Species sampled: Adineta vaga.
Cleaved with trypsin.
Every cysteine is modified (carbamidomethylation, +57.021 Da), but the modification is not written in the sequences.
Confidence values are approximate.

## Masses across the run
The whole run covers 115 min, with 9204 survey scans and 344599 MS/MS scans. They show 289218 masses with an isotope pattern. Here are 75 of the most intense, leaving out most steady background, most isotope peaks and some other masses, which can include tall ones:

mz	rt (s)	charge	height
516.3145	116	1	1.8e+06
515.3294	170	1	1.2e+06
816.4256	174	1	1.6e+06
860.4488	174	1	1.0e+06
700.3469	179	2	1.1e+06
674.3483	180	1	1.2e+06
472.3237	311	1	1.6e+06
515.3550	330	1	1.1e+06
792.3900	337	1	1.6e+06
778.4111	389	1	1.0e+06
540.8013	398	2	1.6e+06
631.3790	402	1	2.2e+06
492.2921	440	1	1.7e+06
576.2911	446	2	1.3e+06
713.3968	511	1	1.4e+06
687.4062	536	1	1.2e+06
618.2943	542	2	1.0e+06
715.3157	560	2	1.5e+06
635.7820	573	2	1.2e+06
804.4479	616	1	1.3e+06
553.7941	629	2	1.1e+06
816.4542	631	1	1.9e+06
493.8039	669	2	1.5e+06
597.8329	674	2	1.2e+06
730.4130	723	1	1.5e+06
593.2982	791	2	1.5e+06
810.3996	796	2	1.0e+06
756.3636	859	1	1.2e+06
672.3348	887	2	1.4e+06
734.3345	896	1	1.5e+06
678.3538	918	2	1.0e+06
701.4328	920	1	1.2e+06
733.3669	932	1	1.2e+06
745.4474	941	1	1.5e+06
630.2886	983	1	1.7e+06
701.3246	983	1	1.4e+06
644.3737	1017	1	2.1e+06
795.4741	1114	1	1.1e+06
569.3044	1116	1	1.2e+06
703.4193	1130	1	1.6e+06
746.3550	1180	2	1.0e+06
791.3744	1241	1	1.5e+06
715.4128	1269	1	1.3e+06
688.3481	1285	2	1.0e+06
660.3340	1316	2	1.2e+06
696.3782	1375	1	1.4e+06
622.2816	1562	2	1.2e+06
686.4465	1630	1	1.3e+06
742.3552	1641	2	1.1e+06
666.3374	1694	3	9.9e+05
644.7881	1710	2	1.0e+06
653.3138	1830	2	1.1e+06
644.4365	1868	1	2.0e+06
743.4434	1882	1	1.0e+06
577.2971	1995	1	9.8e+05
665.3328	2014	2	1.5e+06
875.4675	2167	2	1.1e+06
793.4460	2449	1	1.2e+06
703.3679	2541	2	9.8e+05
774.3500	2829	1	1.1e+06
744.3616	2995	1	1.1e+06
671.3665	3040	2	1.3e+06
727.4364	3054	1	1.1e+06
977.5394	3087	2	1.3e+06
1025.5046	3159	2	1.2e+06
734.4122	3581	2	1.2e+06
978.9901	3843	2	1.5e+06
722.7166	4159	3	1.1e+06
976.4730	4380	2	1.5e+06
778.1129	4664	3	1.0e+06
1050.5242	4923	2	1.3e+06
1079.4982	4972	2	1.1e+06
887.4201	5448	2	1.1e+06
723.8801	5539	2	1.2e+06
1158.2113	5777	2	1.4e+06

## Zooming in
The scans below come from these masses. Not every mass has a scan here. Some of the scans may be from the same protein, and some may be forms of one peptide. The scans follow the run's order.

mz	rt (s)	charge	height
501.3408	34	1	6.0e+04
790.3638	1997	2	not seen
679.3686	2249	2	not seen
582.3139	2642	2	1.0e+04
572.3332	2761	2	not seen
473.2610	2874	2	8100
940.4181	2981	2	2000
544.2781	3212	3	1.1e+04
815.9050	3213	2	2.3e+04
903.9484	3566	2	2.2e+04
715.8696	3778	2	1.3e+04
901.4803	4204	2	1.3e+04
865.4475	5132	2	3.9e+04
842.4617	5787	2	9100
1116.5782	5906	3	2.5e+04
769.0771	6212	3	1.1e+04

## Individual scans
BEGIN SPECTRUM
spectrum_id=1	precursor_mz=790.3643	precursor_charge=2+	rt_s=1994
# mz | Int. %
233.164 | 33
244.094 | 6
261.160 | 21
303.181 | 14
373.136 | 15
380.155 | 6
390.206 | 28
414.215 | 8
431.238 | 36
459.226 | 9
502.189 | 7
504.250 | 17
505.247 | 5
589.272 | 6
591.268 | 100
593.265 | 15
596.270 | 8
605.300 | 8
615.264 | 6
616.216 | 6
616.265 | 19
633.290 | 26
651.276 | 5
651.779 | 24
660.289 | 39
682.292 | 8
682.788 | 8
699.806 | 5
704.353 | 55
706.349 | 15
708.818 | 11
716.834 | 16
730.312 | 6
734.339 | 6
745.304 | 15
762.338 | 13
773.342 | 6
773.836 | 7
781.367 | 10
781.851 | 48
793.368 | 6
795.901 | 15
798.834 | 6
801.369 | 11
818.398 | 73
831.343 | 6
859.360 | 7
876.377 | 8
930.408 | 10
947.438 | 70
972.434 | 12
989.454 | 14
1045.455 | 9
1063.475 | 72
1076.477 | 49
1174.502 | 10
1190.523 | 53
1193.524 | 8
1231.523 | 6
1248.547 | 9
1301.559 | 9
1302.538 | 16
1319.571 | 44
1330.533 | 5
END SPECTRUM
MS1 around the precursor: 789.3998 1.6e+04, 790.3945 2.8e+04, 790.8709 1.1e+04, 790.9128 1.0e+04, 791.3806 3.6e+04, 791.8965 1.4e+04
Rank 1: FIENEENLCQQR (confidence 99%)
Source protein: Nucleoporin Nup133/Nup155-like N-terminal domain-containing protein (EDS130_LOCUS3596, A0A813R3C1, Adineta ricciae)
Fragment assignments: 591.268: y4 | 818.398: y6 | 947.438: y7 | 704.353: y5 | 1190.523: y9 | 1076.477: y8 | 781.851: prec-NH3^2 | 1319.571: y10 | 660.289: y10^2 | 431.238: y3 | 233.164: a2 | 390.206: b3 | 633.290: b5 | 651.779: y10-NH3^2 | 261.160: b2 | 616.265: b5-NH3 | 504.250: b4 | 1302.538: y10-NH3 | 716.834: y11^2 | 745.304: b6-NH3 | 373.136: int. ENE | 989.454: b8 | 303.181: y2 | 762.338: b6 | 972.434: b8-NH3 | 801.369: y6-NH3 | 930.408: y7-NH3 | 781.367: prec-H2O^2 | 1301.559: y10-H2O | 414.215: y3-NH3 | 605.300: a5 | 876.377: b7 | 859.360: b7-NH3 | 734.339: a6 | 244.094: int. EN | 651.276: y10-H2O^2

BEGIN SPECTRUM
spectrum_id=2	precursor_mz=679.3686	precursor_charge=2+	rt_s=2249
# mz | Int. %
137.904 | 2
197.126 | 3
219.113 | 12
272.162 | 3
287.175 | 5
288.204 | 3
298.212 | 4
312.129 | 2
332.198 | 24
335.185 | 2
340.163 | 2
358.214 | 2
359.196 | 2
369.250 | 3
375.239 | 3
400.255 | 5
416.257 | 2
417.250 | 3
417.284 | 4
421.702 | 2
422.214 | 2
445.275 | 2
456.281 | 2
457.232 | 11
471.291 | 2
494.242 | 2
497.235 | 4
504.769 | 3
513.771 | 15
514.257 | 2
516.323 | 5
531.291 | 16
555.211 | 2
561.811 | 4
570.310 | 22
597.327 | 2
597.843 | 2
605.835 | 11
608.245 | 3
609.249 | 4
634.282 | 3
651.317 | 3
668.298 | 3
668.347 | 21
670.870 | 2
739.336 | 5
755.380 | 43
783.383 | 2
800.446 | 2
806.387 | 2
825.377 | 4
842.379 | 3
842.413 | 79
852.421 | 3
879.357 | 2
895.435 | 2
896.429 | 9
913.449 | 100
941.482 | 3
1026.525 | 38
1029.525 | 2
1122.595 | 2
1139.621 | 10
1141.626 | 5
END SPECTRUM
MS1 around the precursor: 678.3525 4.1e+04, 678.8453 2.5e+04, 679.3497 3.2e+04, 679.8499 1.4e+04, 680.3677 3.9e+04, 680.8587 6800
Rank 1: FALLASSHNEVR(+14.02) (confidence 50%); alternatively FALLASSHNE(+14.02)VR (confidence 35%)
Localization is not certain.
Source protein: Nucleoporin Nup133/Nup155-like N-terminal domain-containing protein (EDS130_LOCUS3596, A0A813R3C1, Adineta ricciae)
Fragment assignments for the first candidate: 913.449: y8 | 842.413: y7 | 755.380: y6 | 1026.525: y9 | 332.198: b3 | 570.310: y10^2 | 668.347: y5 | 531.291: y4 | 513.771: y9^2 | 219.113: b2 | 605.835: y11^2 | 457.232: y8^2 | 1139.621: y10 | 896.429: y8-NH3 | 516.323: b5 | 417.284: a4 | 825.377: y7-NH3 | 298.212: int. ALL | 417.250: y3 | 288.204: y2 | 504.769: y9-H2O^2 | 651.317: y5-NH3 | 941.482: b9 | 272.162: int. LAS | 369.250: int. ALLA | 895.435: y8-H2O | 445.275: b4 | 359.196: int. LASS | 421.702: y7^2 | 597.327: y11-NH3^2 | 1122.595: y10-NH3 | 514.257: y4-NH3 | 312.129: int. SSH

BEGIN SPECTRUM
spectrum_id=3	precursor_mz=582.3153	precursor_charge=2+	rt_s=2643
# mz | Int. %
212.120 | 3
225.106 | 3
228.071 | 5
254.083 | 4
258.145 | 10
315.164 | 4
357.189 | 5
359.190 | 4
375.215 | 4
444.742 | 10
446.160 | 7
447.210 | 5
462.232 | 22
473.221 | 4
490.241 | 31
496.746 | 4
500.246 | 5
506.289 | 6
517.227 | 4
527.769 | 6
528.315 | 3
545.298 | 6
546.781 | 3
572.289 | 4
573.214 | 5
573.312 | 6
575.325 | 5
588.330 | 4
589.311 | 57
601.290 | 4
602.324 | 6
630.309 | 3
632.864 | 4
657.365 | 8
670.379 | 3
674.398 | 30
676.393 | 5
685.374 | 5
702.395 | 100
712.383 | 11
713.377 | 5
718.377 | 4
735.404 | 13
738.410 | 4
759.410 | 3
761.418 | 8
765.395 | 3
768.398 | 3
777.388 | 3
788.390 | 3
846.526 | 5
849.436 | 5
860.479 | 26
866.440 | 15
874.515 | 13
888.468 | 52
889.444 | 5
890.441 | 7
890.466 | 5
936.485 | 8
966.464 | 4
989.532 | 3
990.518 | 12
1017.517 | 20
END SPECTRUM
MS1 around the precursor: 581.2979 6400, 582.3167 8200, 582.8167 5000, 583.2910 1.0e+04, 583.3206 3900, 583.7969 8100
Rank 1: ARFDVIWEK (confidence 99%)
Source protein: Uncharacterized protein (EDS130_LOCUS9672, A0A813ZHC7, Adineta ricciae)
Fragment assignments: 702.395: b6 | 589.311: b5 | 888.468: b7 | 490.241: b4 | 674.398: a6 | 860.479: a7 | 462.232: y3 | 1017.517: b8 | 444.742: b7^2 | 258.145: y2-H2O | 657.365: y5-NH3 | 936.485: y7 | 573.312: prec-H2O^2 | 685.374: b6-NH3 | 575.325: y4 | 375.215: b3 | 473.221: b4-NH3 | 572.289: b5-NH3

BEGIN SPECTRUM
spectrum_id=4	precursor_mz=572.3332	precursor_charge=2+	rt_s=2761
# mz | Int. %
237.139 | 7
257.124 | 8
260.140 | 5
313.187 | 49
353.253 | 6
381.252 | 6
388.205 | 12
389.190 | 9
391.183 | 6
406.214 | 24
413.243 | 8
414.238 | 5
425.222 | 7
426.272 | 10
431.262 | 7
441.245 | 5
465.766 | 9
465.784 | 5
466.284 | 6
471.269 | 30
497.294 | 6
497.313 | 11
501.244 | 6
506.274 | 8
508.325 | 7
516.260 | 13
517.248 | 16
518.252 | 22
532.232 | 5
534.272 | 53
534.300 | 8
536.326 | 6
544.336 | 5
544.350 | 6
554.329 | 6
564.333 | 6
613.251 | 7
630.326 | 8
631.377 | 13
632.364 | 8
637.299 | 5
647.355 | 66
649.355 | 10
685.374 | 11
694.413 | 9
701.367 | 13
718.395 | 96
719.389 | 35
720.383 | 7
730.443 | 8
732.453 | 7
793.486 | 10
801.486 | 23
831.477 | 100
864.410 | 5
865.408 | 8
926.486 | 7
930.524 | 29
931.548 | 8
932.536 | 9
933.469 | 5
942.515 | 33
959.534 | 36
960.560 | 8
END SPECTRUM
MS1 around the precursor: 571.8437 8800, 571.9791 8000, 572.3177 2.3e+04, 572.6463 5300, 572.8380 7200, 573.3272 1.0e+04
Rank 1: ALQIAIQQMK (confidence 99%)
Source protein: Uncharacterized protein (EDS130_LOCUS9672, A0A813ZHC7, Adineta ricciae)
Fragment assignments: 831.477: y7 | 718.395: y6 | 647.355: y5 | 534.272: y4 | 313.187: b3 | 959.534: y8 | 942.515: y8-NH3 | 406.214: y3 | 517.248: y4-NH3 | 516.260: y4-H2O | 701.367: y6-NH3 | 388.205: y3-H2O | 497.313: b5 | 426.272: b4 | 389.190: y3-NH3 | 630.326: y5-NH3 | 257.124: int. QQ | 441.245: int. AIQQ

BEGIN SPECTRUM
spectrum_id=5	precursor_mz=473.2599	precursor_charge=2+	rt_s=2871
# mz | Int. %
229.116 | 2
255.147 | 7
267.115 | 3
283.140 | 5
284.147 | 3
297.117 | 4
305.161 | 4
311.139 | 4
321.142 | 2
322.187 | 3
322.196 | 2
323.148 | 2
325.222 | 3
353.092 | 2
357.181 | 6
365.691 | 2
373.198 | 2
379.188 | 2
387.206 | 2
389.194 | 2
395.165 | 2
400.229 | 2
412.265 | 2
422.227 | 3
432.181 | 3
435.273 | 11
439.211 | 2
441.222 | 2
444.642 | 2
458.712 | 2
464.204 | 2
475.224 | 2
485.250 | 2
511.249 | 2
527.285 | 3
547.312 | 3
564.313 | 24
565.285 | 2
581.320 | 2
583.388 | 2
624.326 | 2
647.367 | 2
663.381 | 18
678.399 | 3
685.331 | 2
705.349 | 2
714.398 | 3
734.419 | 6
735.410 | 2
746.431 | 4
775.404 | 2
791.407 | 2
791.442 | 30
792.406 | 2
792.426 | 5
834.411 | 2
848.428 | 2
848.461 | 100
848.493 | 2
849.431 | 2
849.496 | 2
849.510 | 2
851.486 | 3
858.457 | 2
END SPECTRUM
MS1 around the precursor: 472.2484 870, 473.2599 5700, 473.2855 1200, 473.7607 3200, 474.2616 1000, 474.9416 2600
Rank 1: PGGAVELFR (confidence 99%)
Source protein: Nucleoporin Nup133/Nup155-like N-terminal domain-containing protein (EDS130_LOCUS3596, A0A813R3C1, Adineta ricciae)
Fragment assignments: 848.461: y8 | 791.442: y7 | 564.313: y4 | 663.381: y5 | 435.273: y3 | 255.147: a4 | 734.419: y6 | 283.140: b4 | 305.161: y2-NH3 | 322.187: y2 | 511.249: b6 | 229.116: int. VE

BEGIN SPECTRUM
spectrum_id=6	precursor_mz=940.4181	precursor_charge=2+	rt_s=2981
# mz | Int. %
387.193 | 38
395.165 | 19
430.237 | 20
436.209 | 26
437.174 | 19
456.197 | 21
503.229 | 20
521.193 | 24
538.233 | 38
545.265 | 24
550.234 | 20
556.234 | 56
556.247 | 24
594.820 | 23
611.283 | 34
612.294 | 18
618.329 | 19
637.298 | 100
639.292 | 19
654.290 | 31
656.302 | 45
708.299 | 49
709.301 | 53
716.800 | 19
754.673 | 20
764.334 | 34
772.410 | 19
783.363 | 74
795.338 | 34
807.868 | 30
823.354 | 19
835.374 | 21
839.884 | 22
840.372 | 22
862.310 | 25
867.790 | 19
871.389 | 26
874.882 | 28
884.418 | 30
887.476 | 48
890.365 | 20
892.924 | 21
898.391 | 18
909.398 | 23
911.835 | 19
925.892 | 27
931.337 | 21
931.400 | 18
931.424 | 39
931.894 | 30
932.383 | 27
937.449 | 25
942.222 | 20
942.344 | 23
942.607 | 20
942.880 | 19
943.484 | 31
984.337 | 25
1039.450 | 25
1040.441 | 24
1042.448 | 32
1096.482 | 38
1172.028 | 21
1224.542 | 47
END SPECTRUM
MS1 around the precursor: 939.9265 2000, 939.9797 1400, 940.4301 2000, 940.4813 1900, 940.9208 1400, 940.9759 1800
Rank 1: DPQNTVQGPFSSADMER with an M+1 precursor (confidence 99%)
Source protein: Centromere protein S (IZO911_LOCUS29444, A0A814XI31, Adineta steineri)
Fragment assignments: 637.298: b6-H2O | 783.363: b7 | 556.234: b5 | 709.301: y6+i | 708.299: y6 | 1224.542: y11 | 1096.482: y10 | 538.233: b5-H2O | 795.338: y7 | 931.894: prec-NH3^2+i | 937.449: b9 | 1039.450: y9 | 840.372: b8 | 550.234: y4 | 823.354: b8-NH3 | 437.174: b4-H2O | 931.400: prec-NH3^2

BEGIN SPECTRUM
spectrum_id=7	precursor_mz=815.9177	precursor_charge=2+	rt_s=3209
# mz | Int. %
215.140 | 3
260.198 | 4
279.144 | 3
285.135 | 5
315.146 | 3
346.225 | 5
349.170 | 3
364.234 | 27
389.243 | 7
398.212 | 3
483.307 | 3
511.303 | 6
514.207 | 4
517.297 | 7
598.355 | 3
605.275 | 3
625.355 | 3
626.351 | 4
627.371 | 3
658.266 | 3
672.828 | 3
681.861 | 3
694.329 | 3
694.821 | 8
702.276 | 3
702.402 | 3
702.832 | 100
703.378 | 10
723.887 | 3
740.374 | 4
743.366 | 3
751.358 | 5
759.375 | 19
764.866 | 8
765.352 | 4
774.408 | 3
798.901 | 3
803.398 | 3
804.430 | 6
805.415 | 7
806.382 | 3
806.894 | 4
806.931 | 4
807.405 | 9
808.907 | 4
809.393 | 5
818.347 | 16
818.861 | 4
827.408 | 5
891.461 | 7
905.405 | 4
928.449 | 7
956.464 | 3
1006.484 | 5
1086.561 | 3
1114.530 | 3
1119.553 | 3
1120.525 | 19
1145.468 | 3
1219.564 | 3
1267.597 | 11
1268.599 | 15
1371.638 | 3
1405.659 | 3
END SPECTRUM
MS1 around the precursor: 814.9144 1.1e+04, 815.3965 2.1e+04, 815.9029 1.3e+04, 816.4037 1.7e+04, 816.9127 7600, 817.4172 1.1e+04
Rank 1: LIHFNDSTWQELK (confidence 99%)
Source protein: Uncharacterized protein (EDS130_LOCUS9672, A0A813ZHC7, Adineta ricciae)
Fragment assignments: 702.832: y11^2 | 364.234: b3 | 759.375: y12^2 | 1120.525: y9 | 1268.599: y10+i | 1267.597: y10 | 703.378: y5 | 807.405: prec-NH3^2 | 891.461: y7 | 928.449: b8 | 389.243: y3 | 517.297: y4 | 511.303: b4 | 804.430: y6 | 285.135: int. HF | 809.393: b7-H2O | 1006.484: y8 | 346.225: b3-H2O | 827.408: b7 | 260.198: y2 | 740.374: b6 | 514.207: int. HFND | 625.355: b5 | 315.146: int. WQ | 483.307: a4 | 694.329: y11-NH3^2 | 1114.530: b9 | 1371.638: b11

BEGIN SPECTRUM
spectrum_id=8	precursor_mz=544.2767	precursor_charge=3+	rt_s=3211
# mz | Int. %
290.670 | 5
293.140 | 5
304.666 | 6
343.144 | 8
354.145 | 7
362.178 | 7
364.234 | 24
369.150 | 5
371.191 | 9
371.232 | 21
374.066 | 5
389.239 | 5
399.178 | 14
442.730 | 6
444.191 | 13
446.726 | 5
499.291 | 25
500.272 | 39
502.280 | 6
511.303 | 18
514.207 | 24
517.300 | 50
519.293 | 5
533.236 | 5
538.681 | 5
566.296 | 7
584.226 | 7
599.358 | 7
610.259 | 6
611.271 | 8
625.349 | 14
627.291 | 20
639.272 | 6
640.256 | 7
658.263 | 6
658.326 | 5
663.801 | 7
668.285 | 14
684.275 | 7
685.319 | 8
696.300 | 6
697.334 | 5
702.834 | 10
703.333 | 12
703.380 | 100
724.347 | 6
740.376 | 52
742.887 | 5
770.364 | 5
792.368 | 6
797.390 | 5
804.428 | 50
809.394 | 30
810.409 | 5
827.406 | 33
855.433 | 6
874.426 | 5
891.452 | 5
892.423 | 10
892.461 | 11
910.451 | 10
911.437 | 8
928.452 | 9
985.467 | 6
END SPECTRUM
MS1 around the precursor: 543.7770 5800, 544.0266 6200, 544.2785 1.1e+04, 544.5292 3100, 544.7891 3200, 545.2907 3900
Same neutral mass as scan 7, in a different charge state and at about the same time. Recurring here: that scan's b7, b8, y3, y4, y5, y6, y7 and y11^2.
Rank 1: LIHFNDSTWQELK (confidence 99%)
Source protein: Uncharacterized protein (EDS130_LOCUS9672, A0A813ZHC7, Adineta ricciae)
Fragment assignments: 703.380: y5 | 740.376: b6 | 517.300: y4 | 804.428: y6 | 500.272: y4-NH3 | 827.406: b7 | 809.394: b7-H2O | 499.291: y4-H2O | 514.207: int. HFND | 364.234: b3 | 371.232: y3-H2O | 511.303: b4 | 625.349: b5 | 399.178: int. HFN | 444.191: int. WQE | 703.333: y11^2+i | 702.834: y11^2 | 910.451: b8-H2O | 371.191: int. QEL | 928.452: b8 | 911.437: b8-NH3 | 362.178: b6-NH3^2 | 304.666: b5-NH3^2 | 874.426: y7-NH3 | 891.452: y7 | 389.239: y3

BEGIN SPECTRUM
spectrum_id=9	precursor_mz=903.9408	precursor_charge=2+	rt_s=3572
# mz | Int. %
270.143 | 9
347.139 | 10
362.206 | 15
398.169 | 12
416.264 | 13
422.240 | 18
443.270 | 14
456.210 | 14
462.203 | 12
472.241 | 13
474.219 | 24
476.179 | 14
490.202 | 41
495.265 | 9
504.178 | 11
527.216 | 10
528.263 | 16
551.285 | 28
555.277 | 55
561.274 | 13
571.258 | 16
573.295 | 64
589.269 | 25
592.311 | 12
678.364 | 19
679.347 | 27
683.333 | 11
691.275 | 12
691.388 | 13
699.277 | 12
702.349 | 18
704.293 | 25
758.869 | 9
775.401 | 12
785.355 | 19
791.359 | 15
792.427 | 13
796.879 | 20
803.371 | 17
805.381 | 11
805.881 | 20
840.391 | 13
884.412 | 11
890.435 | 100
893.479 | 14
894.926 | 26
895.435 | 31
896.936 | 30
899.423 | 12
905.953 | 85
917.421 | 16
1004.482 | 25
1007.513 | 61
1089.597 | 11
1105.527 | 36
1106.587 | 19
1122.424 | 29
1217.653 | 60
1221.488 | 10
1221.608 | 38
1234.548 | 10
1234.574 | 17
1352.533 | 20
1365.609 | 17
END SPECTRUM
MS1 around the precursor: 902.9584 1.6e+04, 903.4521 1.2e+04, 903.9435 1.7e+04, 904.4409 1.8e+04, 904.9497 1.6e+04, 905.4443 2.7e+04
Rank 1: ILSQMETNPDFDQLR (confidence 99%)
Source protein: Nucleoporin Nup133/Nup155-like N-terminal domain-containing protein (EDS130_LOCUS3596, A0A813R3C1, Adineta ricciae)
Fragment assignments: 890.435: y7 | 1105.527: y9 | 895.435: prec-NH3^2 | 894.926: prec-H2O^2 | 1004.482: y8 | 678.364: y5 | 702.349: b6 | 1365.609: y11 | 1234.574: y10 | 476.179: int. SQME | 416.264: y3 | 899.423: b8-H2O | 347.139: int. SQM

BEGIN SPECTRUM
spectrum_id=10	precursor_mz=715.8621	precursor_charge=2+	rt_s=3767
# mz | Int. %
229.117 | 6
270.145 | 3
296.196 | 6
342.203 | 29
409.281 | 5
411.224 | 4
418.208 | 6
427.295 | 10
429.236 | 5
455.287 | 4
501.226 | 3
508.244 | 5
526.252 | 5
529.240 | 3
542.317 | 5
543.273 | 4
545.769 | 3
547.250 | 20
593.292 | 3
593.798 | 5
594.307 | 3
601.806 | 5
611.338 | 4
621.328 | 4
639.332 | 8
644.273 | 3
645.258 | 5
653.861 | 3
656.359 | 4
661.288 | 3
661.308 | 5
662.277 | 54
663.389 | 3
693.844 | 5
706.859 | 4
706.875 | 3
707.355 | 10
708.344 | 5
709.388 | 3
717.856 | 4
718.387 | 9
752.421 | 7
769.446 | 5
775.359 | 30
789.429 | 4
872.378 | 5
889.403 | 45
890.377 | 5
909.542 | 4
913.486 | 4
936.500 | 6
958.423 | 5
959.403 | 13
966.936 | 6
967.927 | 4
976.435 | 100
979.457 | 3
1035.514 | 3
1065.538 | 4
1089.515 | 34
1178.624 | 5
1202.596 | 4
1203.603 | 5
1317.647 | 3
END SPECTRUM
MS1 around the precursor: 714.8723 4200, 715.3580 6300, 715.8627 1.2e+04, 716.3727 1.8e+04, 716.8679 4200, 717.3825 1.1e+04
Rank 1: LDLLSNLDENER (confidence 99%)
Source protein: Nucleoporin Nup133/Nup155-like N-terminal domain-containing protein (EDS130_LOCUS3596, A0A813R3C1, Adineta ricciae)
Fragment assignments: 976.435: y8 | 662.277: y5 | 889.403: y7 | 1089.515: y9 | 775.359: y6 | 342.203: b3 | 547.250: y4 | 959.403: y8-NH3 | 707.355: prec-NH3^2 | 427.295: a4 | 639.332: b6-NH3 | 752.421: b7-NH3 | 229.117: b2 | 418.208: y3 | 645.258: y5-NH3 | 429.236: int. DLLS | 769.446: b7 | 1203.603: y10+i | 542.317: b5 | 872.378: y7-NH3 | 601.806: y10^2 | 958.423: y8-H2O | 455.287: b4 | 1202.596: y10 | 706.859: prec-H2O^2 | 656.359: b6 | 529.240: y4-H2O | 1317.647: y11 | 593.292: y10-NH3^2 | 644.273: y5-H2O

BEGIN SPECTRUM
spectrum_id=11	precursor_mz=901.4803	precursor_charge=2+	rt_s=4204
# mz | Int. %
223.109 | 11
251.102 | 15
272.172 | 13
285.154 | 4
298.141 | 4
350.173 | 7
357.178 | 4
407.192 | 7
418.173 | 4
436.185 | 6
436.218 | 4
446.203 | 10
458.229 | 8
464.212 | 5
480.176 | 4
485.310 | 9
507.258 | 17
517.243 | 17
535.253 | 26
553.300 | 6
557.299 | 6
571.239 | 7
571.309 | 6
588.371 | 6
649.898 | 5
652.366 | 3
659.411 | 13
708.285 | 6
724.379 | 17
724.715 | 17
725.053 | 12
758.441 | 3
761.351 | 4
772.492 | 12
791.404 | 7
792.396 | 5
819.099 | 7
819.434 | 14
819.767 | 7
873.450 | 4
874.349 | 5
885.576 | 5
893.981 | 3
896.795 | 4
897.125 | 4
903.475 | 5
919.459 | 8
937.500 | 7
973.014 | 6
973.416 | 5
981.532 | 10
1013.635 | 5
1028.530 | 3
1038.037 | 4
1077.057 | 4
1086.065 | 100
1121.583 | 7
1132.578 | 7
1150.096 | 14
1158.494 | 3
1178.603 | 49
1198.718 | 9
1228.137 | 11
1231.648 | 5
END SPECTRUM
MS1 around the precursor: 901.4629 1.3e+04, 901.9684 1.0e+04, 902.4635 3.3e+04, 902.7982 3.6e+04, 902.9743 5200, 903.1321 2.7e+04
Rank 1: INETIVNVQSFVADPR (confidence 90%)
Source protein: RNA transcription, translation and transport factor protein (EDS130_LOCUS44259, A0A815VAQ0, Adineta ricciae)
Fragment assignments: 272.172: y2 | 458.229: b4 | 919.459: y8 | 791.404: y7 | 1132.578: y10 | 557.299: y5 | 553.300: b5-H2O | 571.309: b5 | 1231.648: y11 | 357.178: b3 | 652.366: b6-H2O

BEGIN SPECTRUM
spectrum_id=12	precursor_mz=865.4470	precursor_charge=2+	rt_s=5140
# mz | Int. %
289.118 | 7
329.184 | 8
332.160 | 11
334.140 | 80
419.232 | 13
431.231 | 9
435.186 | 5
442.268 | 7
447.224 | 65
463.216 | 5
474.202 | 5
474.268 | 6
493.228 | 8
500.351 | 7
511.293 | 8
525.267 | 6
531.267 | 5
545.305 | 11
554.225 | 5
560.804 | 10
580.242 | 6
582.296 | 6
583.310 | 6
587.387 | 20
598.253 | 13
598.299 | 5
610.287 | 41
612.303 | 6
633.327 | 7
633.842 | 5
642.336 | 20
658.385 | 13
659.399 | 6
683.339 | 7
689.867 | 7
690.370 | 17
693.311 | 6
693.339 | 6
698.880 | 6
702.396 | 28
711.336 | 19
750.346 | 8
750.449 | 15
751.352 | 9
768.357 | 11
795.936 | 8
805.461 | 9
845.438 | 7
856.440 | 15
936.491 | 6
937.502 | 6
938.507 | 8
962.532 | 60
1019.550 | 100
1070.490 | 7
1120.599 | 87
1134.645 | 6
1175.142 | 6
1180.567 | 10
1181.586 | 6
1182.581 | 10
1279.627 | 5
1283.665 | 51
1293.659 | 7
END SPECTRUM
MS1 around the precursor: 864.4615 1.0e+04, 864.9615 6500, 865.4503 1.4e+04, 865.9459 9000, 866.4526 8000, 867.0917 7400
Rank 1: DAFIYTGPDYSVLLR (confidence 99%)
Source protein: Nucleoporin Nup133/Nup155-like N-terminal domain-containing protein (EDS130_LOCUS3596, A0A813R3C1, Adineta ricciae)
Fragment assignments: 1019.550: y9 | 1120.599: y10 | 334.140: b3 | 447.224: b4 | 962.532: y8 | 1283.665: y11 | 610.287: b5 | 587.387: y5 | 642.336: y11^2 | 711.336: b6 | 690.370: y12-NH3^2 | 856.440: prec-H2O^2 | 750.449: y6 | 419.232: a4 | 768.357: b7 | 560.804: y10^2 | 750.346: b7-H2O | 683.339: a6 | 689.867: y12-H2O^2 | 500.351: y4 | 633.327: y11-H2O^2 | 582.296: a5 | 698.880: y12^2 | 525.267: int. FIYT

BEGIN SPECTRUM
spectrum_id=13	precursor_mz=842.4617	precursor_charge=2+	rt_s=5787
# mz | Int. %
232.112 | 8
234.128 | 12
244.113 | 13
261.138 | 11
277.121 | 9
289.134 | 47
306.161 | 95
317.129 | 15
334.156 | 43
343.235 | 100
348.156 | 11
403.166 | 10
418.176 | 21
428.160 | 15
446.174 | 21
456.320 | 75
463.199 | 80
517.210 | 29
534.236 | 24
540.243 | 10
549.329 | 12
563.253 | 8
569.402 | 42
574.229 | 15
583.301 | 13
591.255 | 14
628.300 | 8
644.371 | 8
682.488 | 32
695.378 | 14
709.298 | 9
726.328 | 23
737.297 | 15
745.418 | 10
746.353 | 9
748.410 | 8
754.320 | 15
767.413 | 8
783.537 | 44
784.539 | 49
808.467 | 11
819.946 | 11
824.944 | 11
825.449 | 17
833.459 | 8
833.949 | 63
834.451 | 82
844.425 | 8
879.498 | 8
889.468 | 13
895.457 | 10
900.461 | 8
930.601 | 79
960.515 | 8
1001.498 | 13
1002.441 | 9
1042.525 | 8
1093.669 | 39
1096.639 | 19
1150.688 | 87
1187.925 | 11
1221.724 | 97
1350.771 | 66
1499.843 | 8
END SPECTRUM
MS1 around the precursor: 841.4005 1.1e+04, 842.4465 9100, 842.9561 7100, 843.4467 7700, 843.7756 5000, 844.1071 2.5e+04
Rank 1: WFT(+27.99)AGYFTILLPVK (confidence 90%)
Source protein: Centromere protein S (IZO911_LOCUS29444, A0A814XI31, Adineta steineri)
Fragment assignments: 343.235: y3 | 1221.724: y11 | 306.161: a2 | 1150.688: y10 | 834.451: prec-NH3^2+i | 463.199: b3 | 930.601: y8 | 456.320: y4 | 1350.771: y12 | 833.949: prec-NH3^2 | 783.537: y7 | 334.156: b2 | 569.402: y5 | 1093.669: y9 | 682.488: y6 | 534.236: b4 | 726.328: a6 | 754.320: b6 | 591.255: b5 | 348.156: int. FT(+27.99)A | 277.121: int. FT(+27.99) | 1002.441: b8 | 833.459: prec-H2O^2

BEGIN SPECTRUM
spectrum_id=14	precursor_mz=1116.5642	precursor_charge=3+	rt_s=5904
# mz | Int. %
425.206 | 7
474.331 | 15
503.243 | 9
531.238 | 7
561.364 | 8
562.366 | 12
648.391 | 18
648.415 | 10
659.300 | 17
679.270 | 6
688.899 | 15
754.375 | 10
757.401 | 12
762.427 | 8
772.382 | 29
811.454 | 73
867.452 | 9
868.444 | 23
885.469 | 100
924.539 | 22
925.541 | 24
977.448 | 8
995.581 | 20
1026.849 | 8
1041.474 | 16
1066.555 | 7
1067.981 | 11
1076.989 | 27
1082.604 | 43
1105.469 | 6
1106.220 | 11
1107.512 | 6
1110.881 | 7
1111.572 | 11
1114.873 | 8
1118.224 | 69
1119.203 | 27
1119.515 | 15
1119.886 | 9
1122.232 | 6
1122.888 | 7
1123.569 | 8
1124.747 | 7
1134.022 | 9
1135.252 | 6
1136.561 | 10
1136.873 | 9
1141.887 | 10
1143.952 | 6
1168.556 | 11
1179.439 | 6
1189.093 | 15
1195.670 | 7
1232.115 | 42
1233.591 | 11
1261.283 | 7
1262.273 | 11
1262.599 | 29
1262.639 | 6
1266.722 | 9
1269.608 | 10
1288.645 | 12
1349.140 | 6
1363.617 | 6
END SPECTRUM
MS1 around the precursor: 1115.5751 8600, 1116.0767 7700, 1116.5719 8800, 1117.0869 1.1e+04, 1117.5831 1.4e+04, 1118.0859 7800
Rank 1: LQSSSELISYQNNVDFQQALSAIYSSLLTK (confidence 90%)
Source protein: Nucleoporin Nup133/Nup155-like N-terminal domain-containing protein (EDS130_LOCUS3596, A0A813R3C1, Adineta ricciae)
Fragment assignments: 811.454: y7 | 1082.604: y10 | 925.541: y8+i | 924.539: y8 | 995.581: y9 | 648.391: y6 | 474.331: y4 | 688.899: y13-H2O^2 | 1111.572: y20-H2O^2 | 1266.722: y12 | 503.243: b5 | 561.364: y5 | 1195.670: y11 | 1110.881: prec-NH3^3

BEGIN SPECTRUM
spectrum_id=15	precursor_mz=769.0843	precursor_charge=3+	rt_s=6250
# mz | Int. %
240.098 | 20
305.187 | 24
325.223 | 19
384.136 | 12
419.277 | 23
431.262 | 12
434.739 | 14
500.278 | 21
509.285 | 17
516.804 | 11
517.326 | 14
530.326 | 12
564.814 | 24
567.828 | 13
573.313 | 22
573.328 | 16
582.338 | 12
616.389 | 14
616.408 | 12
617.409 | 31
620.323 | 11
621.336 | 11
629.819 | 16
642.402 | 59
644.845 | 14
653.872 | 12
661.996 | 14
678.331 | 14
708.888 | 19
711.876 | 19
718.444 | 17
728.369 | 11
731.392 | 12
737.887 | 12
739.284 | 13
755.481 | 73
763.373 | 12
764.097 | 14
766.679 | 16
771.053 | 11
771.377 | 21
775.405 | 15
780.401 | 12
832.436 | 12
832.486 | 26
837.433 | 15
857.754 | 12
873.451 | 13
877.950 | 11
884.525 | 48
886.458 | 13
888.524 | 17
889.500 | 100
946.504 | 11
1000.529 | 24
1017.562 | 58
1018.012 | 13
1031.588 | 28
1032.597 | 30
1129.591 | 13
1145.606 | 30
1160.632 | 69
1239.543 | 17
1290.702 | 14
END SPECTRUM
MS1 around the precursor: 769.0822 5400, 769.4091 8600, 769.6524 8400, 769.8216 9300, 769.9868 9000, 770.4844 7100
Rank 1: not identified

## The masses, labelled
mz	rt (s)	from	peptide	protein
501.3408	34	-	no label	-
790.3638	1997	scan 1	FIENEENLCQQR	Nucleoporin Nup133/Nup155-like N-terminal domain-containing protein (A0A813R3C1)
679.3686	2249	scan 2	FALLASSHNEVR(+14.02) (site uncertain)	Nucleoporin Nup133/Nup155-like N-terminal domain-containing protein (A0A813R3C1)
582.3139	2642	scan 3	ARFDVIWEK	Uncharacterized protein (A0A813ZHC7)
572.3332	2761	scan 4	ALQIAIQQMK	Uncharacterized protein (A0A813ZHC7)
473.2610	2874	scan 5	PGGAVELFR	Nucleoporin Nup133/Nup155-like N-terminal domain-containing protein (A0A813R3C1)
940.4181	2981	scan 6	DPQNTVQGPFSSADMER with an M+1 precursor	Centromere protein S (A0A814XI31)
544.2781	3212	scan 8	LIHFNDSTWQELK	Uncharacterized protein (A0A813ZHC7)
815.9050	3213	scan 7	LIHFNDSTWQELK	Uncharacterized protein (A0A813ZHC7)
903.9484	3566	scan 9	ILSQMETNPDFDQLR	Nucleoporin Nup133/Nup155-like N-terminal domain-containing protein (A0A813R3C1)
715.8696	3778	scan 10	LDLLSNLDENER	Nucleoporin Nup133/Nup155-like N-terminal domain-containing protein (A0A813R3C1)
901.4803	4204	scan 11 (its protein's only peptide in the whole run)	INETIVNVQSFVADPR	RNA transcription, translation and transport factor protein (A0A815VAQ0) (rests on one peptide)
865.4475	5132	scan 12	DAFIYTGPDYSVLLR	Nucleoporin Nup133/Nup155-like N-terminal domain-containing protein (A0A813R3C1)
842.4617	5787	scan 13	WFT(+27.99)AGYFTILLPVK	Centromere protein S (A0A814XI31)
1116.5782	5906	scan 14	LQSSSELISYQNNVDFQQALSAIYSSLLTK	Nucleoporin Nup133/Nup155-like N-terminal domain-containing protein (A0A813R3C1)
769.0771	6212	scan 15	no label	-

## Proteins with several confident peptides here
- Scans 1, 2, 5, 9, 10, 12 and 14: 7 peptides of Nucleoporin Nup133/Nup155-like N-terminal domain-containing protein (EDS130_LOCUS3596, A0A813R3C1, Adineta ricciae). These scans cover residues 374-388, 455-463, 856-867, 878-901, 936-950 and 1005-1034 of its 1034 residues.
- Scans 3, 4, 7 and 8: 3 peptides of Uncharacterized protein (EDS130_LOCUS9672, A0A813ZHC7, Adineta ricciae). These scans cover residues 12-20, 51-63 and 130-139 of its 152 residues.
- Scans 6 and 13: 2 peptides of Centromere protein S (IZO911_LOCUS29444, A0A814XI31, Adineta steineri). These scans cover residues 523-553 of its 2395 residues.